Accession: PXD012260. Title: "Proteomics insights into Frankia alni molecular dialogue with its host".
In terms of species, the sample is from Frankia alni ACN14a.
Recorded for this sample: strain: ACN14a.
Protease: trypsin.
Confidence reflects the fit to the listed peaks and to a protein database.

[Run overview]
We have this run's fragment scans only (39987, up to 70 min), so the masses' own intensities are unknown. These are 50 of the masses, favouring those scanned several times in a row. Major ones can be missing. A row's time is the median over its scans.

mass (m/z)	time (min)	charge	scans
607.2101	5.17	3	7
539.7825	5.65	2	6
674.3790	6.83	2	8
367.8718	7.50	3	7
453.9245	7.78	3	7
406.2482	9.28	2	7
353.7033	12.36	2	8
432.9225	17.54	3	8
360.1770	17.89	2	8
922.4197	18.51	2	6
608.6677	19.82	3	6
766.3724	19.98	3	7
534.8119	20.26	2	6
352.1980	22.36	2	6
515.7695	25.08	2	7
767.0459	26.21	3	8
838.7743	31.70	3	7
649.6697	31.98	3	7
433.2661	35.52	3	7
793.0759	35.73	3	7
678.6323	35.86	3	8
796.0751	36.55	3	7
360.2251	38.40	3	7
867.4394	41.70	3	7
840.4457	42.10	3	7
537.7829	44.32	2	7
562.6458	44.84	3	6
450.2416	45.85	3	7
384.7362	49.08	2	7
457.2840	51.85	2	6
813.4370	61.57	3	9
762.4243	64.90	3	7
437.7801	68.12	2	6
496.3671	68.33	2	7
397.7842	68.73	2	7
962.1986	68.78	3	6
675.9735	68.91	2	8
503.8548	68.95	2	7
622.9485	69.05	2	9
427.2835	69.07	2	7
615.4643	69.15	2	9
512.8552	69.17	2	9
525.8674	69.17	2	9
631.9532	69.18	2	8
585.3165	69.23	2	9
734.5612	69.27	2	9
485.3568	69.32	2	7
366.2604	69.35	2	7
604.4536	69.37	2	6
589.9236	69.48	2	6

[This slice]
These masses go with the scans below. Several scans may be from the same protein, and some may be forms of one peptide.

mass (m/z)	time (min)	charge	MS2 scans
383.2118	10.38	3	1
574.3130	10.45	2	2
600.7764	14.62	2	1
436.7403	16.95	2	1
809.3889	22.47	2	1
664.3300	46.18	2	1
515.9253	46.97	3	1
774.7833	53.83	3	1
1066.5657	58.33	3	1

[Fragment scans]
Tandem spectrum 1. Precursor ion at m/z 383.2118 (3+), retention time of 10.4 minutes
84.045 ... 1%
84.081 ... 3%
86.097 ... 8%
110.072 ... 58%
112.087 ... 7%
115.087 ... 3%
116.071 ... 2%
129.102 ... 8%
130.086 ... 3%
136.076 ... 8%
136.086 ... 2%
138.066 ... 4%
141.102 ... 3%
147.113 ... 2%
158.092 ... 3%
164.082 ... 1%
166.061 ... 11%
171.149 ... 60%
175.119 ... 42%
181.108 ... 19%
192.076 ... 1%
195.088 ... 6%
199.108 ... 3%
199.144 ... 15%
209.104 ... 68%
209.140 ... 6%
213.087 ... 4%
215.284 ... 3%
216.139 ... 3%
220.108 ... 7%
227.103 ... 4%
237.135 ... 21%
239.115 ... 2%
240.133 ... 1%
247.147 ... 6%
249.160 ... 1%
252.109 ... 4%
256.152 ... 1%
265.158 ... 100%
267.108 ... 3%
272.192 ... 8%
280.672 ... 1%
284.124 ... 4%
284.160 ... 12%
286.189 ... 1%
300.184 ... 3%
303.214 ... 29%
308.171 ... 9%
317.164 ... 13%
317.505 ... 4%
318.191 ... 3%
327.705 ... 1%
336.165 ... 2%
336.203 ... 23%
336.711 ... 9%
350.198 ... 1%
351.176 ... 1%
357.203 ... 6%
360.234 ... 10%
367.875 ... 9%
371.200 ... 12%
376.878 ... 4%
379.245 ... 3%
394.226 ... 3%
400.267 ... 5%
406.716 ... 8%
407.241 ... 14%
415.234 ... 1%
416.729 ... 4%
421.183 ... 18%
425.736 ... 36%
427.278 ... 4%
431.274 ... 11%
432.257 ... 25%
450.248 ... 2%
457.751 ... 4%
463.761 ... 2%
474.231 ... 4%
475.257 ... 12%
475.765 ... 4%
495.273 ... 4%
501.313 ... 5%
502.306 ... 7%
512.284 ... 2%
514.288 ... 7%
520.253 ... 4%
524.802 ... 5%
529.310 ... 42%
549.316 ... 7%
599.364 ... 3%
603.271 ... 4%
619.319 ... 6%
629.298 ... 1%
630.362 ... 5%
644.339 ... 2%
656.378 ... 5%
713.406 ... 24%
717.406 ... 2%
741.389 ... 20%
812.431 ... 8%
Fragment assignments: 175.119 = y1; 303.214 = y2; 432.257 = y3; 529.310 = y4; 265.158 = y4++; 644.339 = y5; 741.389 = y6; 371.200 = y6++; 812.431 = y7; 406.716 = y7++; 317.164 = y8+++; 199.144 = b2; 336.203 = b3; 407.241 = b4; 619.319 = b6; 158.092 = y1-NH3; 286.189 = y2-NH3; 415.234 = y3-NH3; 512.284 = y4-NH3; 256.152 = y4-H2O++; 318.191 = b3-H2O; 171.149 = a2; 379.245 = a4; 181.108 = int HA-CO; 199.108 = int PE-CO; 209.104 = int HA; 209.140 = int VH-CO; 213.087 = int PD; 227.103 = int PE; 237.135 = int VH; 284.124 = int APD; 308.171 = int VHA; 421.183 = int HAPD; 84.045 = E-H2O immonium; 84.081 = K-NH3 immonium; 110.072 = H immonium; 112.087 = R-NH3 immonium
Sequences that fit:
  VVHAPDPEKR 99%
From: Succinyl-CoA:3-ketoacid-coenzyme A transferase subunit A (Succinyl CoA:3-oxoacid CoA-transferase) (OXCT A) (scoA, Q0RL13)

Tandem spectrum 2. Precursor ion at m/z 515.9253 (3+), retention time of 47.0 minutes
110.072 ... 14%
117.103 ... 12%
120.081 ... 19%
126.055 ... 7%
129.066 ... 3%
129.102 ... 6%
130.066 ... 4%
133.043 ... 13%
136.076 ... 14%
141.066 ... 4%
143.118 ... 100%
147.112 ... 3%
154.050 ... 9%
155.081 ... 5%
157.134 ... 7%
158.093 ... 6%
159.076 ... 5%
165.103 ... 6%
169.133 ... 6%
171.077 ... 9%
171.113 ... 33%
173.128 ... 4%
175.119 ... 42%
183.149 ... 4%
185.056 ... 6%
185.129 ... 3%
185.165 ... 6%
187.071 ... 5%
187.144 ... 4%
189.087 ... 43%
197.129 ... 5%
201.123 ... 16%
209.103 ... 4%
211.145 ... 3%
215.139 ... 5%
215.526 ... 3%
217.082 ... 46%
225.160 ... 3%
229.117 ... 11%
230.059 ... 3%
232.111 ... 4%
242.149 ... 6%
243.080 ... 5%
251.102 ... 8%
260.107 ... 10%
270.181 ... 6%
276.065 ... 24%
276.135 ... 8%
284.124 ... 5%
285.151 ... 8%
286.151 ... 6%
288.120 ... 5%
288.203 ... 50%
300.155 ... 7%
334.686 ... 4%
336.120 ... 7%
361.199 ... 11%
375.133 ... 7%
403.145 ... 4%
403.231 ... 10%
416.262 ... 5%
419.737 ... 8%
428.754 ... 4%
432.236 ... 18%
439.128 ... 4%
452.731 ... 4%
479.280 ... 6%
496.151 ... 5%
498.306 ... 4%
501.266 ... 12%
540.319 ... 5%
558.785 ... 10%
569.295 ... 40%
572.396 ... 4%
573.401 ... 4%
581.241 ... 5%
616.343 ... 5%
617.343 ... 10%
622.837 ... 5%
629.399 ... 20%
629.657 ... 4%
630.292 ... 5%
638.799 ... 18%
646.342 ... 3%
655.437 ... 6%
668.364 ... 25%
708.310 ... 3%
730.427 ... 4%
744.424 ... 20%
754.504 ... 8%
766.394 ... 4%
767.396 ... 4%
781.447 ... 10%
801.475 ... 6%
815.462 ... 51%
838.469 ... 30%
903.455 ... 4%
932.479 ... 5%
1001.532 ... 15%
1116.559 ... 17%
Fragment assignments: 175.119 = y1; 361.199 = y2; 432.236 = y3; 569.295 = y4; 285.151 = y4++; 668.364 = y5; 334.686 = y5++; 781.447 = y6; 838.469 = y7; 419.737 = y7++; 1001.532 = y8; 501.266 = y8++; 1116.559 = y9; 558.785 = y9++; 638.799 = y10++; 171.113 = b2; 270.181 = b3; 158.093 = y1-NH3; 143.118 = a2; 209.103 = int HA; 232.111 = int VC(+57.02)-CO; 260.107 = int VC(+57.02); 276.065 = int C(+57.02)D; 336.120 = int DYG; 375.133 = int VC(+57.02)D; 439.128 = int C(+57.02)DY; 496.151 = int C(+57.02)DYG; 110.072 = H immonium; 133.043 = C(cam) immonium; 136.076 = Y immonium
Sequences that fit:
  GIVC(+57.02)DYGLVHAWR 99%
From: Succinyl-CoA:3-ketoacid-coenzyme A transferase subunit A (Succinyl CoA:3-oxoacid CoA-transferase) (OXCT A) (scoA, Q0RL13)
Probable co-eluting peptide: SEADLLDIR/2 at m/z 516.27, with 217.082 = b2; 288.120 = b3; 288.203 = y2; 403.145 = b4; 403.231 = y3; 629.399 = y5; 744.424 = y6; 815.462 = y7

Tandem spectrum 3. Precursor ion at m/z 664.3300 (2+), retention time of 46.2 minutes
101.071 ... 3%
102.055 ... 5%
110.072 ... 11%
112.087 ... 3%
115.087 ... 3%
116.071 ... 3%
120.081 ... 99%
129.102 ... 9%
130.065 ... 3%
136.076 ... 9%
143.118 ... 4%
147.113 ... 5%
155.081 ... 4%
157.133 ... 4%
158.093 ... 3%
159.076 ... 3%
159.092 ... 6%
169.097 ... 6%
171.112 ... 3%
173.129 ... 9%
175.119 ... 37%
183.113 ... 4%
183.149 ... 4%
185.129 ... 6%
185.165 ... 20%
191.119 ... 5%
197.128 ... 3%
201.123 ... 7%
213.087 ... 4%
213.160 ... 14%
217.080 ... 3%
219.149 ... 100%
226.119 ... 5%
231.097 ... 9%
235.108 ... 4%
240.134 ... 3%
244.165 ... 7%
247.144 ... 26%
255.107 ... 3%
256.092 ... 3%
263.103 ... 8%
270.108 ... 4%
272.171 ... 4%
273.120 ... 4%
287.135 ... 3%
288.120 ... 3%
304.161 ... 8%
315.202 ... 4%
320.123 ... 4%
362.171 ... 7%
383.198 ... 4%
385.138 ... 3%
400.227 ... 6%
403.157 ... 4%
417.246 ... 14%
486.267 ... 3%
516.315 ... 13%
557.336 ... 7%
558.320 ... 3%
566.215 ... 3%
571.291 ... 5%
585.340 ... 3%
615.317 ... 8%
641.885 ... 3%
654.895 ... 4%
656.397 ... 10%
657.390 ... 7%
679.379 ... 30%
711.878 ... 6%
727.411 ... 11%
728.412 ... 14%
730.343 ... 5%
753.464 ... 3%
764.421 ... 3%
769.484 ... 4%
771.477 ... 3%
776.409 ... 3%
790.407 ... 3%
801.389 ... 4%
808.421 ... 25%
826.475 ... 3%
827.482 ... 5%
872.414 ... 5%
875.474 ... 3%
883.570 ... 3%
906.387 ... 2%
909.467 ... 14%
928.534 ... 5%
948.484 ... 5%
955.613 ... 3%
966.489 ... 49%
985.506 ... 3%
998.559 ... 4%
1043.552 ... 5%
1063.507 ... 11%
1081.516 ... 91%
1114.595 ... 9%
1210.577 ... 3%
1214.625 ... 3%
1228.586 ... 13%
Fragment assignments: 175.119 = y1; 304.161 = y2; 417.246 = y3; 516.315 = y4; 679.379 = y5; 808.421 = y6; 909.467 = y7; 966.489 = y8; 1081.516 = y9; 1228.586 = y10; 247.144 = b2; 362.171 = b3; 158.093 = y1-NH3; 287.135 = y2-NH3; 790.407 = y6-H2O; 948.484 = y8-H2O; 1063.507 = y9-H2O; 1210.577 = y10-H2O; 219.149 = a2; 159.076 = int GT; 185.165 = int VL-CO; 213.087 = int TE-H2O; 213.160 = int VL; 231.097 = int TE; 235.108 = int FD-CO; 263.103 = int FD; 270.108 = int GTE-H2O; 288.120 = int GTE; 320.123 = int FDG; 102.055 = E immonium; 112.087 = R-NH3 immonium; 120.081 = F immonium; 136.076 = Y immonium
Sequences that fit:
  VFDGTEYVLER 99%
From: Succinyl-CoA:3-ketoacid-coenzyme A transferase subunit A (Succinyl CoA:3-oxoacid CoA-transferase) (OXCT A) (scoA, Q0RL13)

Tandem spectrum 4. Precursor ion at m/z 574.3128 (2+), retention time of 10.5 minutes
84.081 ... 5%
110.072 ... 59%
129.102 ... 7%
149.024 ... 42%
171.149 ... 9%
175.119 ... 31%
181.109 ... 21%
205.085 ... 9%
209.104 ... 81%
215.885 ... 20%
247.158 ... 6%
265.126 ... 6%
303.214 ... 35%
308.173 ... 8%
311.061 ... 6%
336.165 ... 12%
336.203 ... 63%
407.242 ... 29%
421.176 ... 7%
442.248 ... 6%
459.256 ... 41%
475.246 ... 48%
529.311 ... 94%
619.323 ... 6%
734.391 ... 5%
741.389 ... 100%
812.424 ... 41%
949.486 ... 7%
The same neutral mass as scan 1, in a different charge state and at about the same time. Recurring here: scan 1's b3, b4, b6, y1, y2, y4, y6 and y7.
Fragment assignments: 175.119 = y1; 303.214 = y2; 529.311 = y4; 741.389 = y6; 812.424 = y7; 949.486 = y8; 475.246 = y8++; 336.203 = b3; 407.242 = b4; 619.323 = b6; 171.149 = a2; 181.109 = int HA-CO; 209.104 = int HA; 308.173 = int VHA; 84.081 = K-NH3 immonium; 110.072 = H immonium
Sequences that fit:
  VVHAPDPEKR 99%
From: Succinyl-CoA:3-ketoacid-coenzyme A transferase subunit A (Succinyl CoA:3-oxoacid CoA-transferase) (OXCT A) (scoA, Q0RL13)

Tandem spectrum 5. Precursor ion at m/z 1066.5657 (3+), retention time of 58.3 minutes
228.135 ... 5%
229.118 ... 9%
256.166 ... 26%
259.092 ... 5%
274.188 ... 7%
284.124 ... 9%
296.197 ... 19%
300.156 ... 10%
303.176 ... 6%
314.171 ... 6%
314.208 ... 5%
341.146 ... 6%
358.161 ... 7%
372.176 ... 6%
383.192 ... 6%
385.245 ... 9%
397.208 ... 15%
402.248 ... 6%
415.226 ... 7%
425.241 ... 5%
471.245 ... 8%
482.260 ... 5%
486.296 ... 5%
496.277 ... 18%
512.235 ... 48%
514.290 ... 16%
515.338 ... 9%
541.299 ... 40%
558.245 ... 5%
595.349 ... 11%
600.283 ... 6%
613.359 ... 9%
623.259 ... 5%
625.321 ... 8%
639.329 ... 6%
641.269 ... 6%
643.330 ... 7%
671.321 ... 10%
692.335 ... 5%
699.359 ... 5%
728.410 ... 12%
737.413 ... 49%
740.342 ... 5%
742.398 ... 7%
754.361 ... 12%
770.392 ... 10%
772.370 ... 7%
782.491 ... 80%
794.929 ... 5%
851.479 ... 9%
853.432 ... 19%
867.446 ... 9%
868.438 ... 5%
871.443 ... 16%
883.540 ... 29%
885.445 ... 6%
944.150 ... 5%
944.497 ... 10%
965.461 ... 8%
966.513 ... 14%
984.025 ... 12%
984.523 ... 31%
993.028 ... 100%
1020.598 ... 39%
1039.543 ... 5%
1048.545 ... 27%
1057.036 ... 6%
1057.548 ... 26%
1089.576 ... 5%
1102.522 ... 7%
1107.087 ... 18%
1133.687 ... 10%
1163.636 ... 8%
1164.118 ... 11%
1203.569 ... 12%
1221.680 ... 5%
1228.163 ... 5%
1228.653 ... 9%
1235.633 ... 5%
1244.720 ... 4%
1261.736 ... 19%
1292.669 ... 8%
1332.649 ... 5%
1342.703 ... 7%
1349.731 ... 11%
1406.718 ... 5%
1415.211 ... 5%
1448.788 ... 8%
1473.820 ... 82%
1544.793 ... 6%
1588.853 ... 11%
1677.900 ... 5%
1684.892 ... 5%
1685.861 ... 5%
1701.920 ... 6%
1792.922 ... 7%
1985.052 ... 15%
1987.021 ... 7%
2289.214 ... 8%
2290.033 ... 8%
Fragment assignments: 303.176 = y2; 402.248 = y3; 515.338 = y4; 782.491 = y7; 883.540 = y8; 1020.598 = y9; 1133.687 = y10; 1261.736 = y11; 1473.820 = y13; 737.413 = y13++; 1588.853 = y14; 794.929 = y14++; 1701.920 = y15; 851.479 = y15++; 944.497 = y17++; 1985.052 = y18; 993.028 = y18++; 1057.548 = y19++; 1107.087 = y20++; 1163.636 = y21++; 1228.163 = y22++; 1292.669 = y23++; 1406.718 = y25++; 314.208 = b3; 385.245 = b4; 514.290 = b5; 613.359 = b6; 742.398 = b7; 871.443 = b8; 984.523 = b9; 1244.720 = y11-NH3; 728.410 = y13-H2O++; 1684.892 = y15-NH3; 984.025 = y18-H2O++; 1048.545 = y19-H2O++; 296.197 = b3-H2O; 496.277 = b5-H2O; 595.349 = b6-H2O; 853.432 = b8-H2O; 966.513 = b9-H2O; 486.296 = a5; 228.135 = int VQ; 229.118 = int EV; 259.092 = int EE; 284.124 = int EPG; 300.156 = int AEV; 314.171 = int IAE; 341.146 = int PDQ; 358.161 = int EVE; 372.176 = int EEL; 383.192 = int VEPG; 397.208 = int PGEL; 471.245 = int VEEL; 512.235 = int PGELD; 692.335 = int PDQIHT
Sequences that fit:
  VTIAEVEELVEPGELDPDQIHTPGILVQR picked at isotope +1 99%
From: Succinyl-CoA:3-ketoacid-coenzyme A transferase subunit A (Succinyl CoA:3-oxoacid CoA-transferase) (OXCT A) (scoA, Q0RL13)

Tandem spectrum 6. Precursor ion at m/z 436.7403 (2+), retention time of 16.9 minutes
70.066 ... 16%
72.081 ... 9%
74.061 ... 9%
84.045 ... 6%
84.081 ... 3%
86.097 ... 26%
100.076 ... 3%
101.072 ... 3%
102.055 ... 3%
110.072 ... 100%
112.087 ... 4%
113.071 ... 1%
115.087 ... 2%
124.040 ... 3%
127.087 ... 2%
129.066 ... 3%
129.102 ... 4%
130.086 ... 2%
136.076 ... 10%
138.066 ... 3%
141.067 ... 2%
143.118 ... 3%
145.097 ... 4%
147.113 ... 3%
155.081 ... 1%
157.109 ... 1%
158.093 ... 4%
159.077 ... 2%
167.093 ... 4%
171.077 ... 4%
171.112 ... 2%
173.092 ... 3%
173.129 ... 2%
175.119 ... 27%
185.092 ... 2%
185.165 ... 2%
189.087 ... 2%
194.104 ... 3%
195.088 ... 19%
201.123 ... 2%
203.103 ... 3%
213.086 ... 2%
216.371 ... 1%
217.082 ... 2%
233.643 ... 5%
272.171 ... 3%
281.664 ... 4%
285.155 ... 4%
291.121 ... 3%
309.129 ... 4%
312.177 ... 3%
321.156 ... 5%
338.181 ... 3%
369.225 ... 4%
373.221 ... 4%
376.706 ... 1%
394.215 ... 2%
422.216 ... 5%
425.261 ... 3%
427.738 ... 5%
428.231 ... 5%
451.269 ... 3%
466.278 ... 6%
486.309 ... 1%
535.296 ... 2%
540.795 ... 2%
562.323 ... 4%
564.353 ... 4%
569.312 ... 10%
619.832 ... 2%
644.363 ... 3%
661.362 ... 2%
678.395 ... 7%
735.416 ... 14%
Fragment assignments: 175.119 = y1; 338.181 = y2; 451.269 = y3; 564.353 = y4; 678.395 = y5; 735.416 = y6; 195.088 = b2; 309.129 = b3; 422.216 = b4; 535.296 = b5; 157.109 = y1-H2O; 158.093 = y1-NH3; 321.156 = y2-NH3; 661.362 = y5-NH3; 291.121 = b3-H2O; 167.093 = a2; 427.738 = p-H2O++; 428.231 = p-NH3++; 285.155 = int GNL; 86.097 = L/I immonium; 110.072 = H immonium; 112.087 = R-NH3 immonium; 136.076 = Y immonium
Sequences that fit:
  HGNLIYR 99%
From: Succinyl-CoA:3-ketoacid-coenzyme A transferase subunit A (Succinyl CoA:3-oxoacid CoA-transferase) (OXCT A) (scoA, Q0RL13)

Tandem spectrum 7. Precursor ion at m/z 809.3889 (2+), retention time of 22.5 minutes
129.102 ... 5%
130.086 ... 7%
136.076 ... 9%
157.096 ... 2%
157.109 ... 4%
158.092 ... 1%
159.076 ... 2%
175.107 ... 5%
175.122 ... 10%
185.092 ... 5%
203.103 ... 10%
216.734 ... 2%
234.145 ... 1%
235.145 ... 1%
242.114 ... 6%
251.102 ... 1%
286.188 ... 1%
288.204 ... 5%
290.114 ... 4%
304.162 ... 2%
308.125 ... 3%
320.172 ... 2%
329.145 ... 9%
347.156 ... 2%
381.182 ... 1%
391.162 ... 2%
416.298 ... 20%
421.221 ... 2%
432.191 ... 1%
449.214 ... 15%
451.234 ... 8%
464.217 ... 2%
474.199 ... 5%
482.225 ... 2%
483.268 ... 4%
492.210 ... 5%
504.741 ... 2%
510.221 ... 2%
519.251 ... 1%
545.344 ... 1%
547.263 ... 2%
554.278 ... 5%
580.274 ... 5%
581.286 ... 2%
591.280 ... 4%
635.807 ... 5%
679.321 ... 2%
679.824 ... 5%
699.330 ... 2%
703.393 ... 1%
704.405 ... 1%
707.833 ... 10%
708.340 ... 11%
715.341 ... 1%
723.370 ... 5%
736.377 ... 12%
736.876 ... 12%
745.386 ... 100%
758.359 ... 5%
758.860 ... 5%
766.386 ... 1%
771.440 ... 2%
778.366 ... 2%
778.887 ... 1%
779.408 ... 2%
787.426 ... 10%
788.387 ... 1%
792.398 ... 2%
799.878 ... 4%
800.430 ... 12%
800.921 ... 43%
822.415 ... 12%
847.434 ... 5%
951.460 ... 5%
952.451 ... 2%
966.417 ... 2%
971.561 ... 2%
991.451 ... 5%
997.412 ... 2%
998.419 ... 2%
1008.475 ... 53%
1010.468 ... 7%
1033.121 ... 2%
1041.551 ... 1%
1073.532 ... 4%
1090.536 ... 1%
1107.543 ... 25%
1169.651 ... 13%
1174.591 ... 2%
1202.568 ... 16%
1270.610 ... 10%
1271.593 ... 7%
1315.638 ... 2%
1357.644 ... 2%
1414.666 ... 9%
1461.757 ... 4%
Fragment assignments: 175.122 = y1; 304.162 = y2; 451.234 = y3; 580.274 = y4; 822.415 = y6; 951.460 = y7; 1008.475 = y8; 504.741 = y8++; 1107.543 = y9; 554.278 = y9++; 1270.610 = y10; 635.807 = y10++; 1357.644 = y11; 679.321 = y11++; 1414.666 = y12; 707.833 = y12++; 758.359 = y13++; 203.103 = b2; 347.156 = b4; 510.221 = b5; 519.251 = b10++; 157.109 = y1-H2O; 158.092 = y1-NH3; 991.451 = y8-NH3; 699.330 = y12-NH3++; 185.092 = b2-H2O; 242.114 = b3-H2O; 329.145 = b4-H2O; 492.210 = b5-H2O; 591.280 = b6-H2O; 175.107 = a2; 482.225 = a5; 799.878 = p-H2O++; 290.114 = int GSY-H2O; 308.125 = int GSY; 136.076 = Y immonium; 679.824 = y11++ isotope; 708.340 = y12++ isotope; 758.860 = y13++ isotope
Sequences that fit:
  TTGSYVGENKEFER picked at isotope +1 90%
From: Succinyl-CoA:3-ketoacid-coenzyme A transferase subunit A (Succinyl CoA:3-oxoacid CoA-transferase) (OXCT A) (scoA, Q0RL13)

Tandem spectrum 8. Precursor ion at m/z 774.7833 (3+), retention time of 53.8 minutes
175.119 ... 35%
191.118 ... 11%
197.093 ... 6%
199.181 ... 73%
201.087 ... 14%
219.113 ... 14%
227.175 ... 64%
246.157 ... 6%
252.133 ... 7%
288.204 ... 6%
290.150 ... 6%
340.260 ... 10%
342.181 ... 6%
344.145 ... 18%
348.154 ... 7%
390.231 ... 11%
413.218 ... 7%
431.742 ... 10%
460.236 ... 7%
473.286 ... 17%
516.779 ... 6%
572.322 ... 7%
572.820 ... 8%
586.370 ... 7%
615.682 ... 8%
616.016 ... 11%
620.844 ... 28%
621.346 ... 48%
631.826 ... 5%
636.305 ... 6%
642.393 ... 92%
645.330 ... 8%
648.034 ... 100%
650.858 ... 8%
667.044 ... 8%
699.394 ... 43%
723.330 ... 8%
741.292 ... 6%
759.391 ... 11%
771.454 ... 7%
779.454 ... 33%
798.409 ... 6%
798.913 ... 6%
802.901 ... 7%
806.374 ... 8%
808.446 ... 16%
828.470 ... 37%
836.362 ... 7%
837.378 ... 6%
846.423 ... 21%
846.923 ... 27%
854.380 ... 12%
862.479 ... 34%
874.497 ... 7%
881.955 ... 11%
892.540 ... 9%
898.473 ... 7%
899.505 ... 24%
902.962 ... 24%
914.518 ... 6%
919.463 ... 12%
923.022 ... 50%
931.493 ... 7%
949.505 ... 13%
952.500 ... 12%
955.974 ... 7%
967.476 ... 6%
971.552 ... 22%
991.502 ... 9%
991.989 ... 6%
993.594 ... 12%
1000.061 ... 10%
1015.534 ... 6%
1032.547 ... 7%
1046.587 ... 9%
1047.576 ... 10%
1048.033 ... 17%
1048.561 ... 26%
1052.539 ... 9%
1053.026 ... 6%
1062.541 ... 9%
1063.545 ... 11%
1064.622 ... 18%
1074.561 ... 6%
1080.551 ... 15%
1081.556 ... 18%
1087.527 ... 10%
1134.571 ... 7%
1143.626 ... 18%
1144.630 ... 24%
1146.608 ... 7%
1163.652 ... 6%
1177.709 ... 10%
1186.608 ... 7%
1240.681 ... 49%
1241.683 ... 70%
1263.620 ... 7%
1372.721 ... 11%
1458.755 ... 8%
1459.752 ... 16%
Fragment assignments: 175.119 = y1; 288.204 = y2; 642.393 = y6; 779.454 = y7; 390.231 = y7++; 892.540 = y8; 993.594 = y9; 1064.622 = y10; 1177.709 = y11; 874.497 = y17++; 923.022 = y18++; 971.552 = y19++; 1000.061 = y20++; 667.044 = y20+++; 699.394 = y21+++; 227.175 = b2; 1032.547 = b11; 914.518 = y18-NH3++; 1015.534 = b11-NH3; 1241.683 = b13-NH3; 199.181 = a2; 252.133 = int PGP
Sequences that fit:
  LLPGPPGSNAQLLATLHPSAVLR 99%
From: Type-4 uracil-DNA glycosylase (FRAAL0102, Q0RUF7)
Probable co-eluting peptide: ILLAGDAAHSMPPFAGQGLGAGLR/3 at m/z 774.08, with 340.260 = b3; 473.286 = y5; 586.370 = y6; 771.454 = y8; 828.470 = y9; 862.479 = b9; 899.505 = y10; 1080.551 = b11; 1143.626 = y12; 1240.681 = y13; 1458.755 = y15

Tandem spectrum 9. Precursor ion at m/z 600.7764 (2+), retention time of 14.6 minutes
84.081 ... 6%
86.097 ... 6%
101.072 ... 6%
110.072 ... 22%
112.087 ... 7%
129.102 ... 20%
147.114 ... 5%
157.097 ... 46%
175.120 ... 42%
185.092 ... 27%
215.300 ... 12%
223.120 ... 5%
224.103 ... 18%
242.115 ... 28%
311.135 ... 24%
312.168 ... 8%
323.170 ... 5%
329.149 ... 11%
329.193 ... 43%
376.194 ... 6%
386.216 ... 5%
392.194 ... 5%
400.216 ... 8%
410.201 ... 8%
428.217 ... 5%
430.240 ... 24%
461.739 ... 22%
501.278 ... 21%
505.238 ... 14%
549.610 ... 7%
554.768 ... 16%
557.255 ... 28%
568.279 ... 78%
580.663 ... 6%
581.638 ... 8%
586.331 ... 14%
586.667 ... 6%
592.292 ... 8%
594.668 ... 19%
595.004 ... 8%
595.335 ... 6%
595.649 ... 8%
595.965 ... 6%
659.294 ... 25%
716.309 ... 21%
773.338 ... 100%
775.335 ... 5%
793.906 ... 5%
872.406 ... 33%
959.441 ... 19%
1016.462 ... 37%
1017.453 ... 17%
Fragment assignments: nothing assigned
Sequences that fit: not identified

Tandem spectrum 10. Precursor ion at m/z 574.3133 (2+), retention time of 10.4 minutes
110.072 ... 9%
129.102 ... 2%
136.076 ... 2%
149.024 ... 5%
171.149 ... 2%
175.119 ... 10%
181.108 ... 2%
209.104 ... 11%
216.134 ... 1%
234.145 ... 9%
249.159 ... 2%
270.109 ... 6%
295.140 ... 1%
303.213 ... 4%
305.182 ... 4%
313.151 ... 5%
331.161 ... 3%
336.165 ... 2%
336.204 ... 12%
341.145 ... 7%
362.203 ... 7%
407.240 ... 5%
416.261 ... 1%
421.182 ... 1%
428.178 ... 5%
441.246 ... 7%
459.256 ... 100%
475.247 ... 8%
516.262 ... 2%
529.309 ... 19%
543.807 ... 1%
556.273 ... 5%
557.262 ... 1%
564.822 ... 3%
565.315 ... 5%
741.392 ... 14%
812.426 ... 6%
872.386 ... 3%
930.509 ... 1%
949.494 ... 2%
Same precursor as scan 4 and at about the same time. The peaks in common include that scan's b4, y1, y2, y4, y6, y7, y8 and y8++.
Fragment assignments: 175.119 = y1; 303.213 = y2; 529.309 = y4; 741.392 = y6; 812.426 = y7; 949.494 = y8; 475.247 = y8++; 336.204 = b3; 407.240 = b4; 516.262 = y9-NH3++; 171.149 = a2; 565.315 = p-H2O++; 421.182 = int HAPD; 110.072 = H immonium
Sequences that fit:
  VVHAPDPEKR 99%
From: Succinyl-CoA:3-ketoacid-coenzyme A transferase subunit A (Succinyl CoA:3-oxoacid CoA-transferase) (OXCT A) (scoA, Q0RL13)

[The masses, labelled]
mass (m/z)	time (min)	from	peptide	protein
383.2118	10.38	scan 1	VVHAPDPEKR	scoA
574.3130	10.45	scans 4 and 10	VVHAPDPEKR	scoA
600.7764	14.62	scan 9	unknown	-
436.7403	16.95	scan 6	HGNLIYR	scoA
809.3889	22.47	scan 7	TTGSYVGENKEFER picked at isotope +1	scoA
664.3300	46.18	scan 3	VFDGTEYVLER	scoA
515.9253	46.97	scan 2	GIVC(+57.02)DYGLVHAWR	scoA
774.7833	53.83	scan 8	LLPGPPGSNAQLLATLHPSAVLR	Type-4 uracil-DNA glycosylase (Q0RUF7)
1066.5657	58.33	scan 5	VTIAEVEELVEPGELDPDQIHTPGILVQR picked at isotope +1	scoA

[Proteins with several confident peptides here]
- Scans 1, 2, 3, 4, 5, 6, 7 and 10: 6 peptides of Succinyl-CoA:3-ketoacid-coenzyme A transferase subunit A (Succinyl CoA:3-oxoacid CoA-transferase) (OXCT A) (scoA, Q0RL13). These scans cover residues 103-116, 183-206, 210-216 and 232-270 of its 278 residues.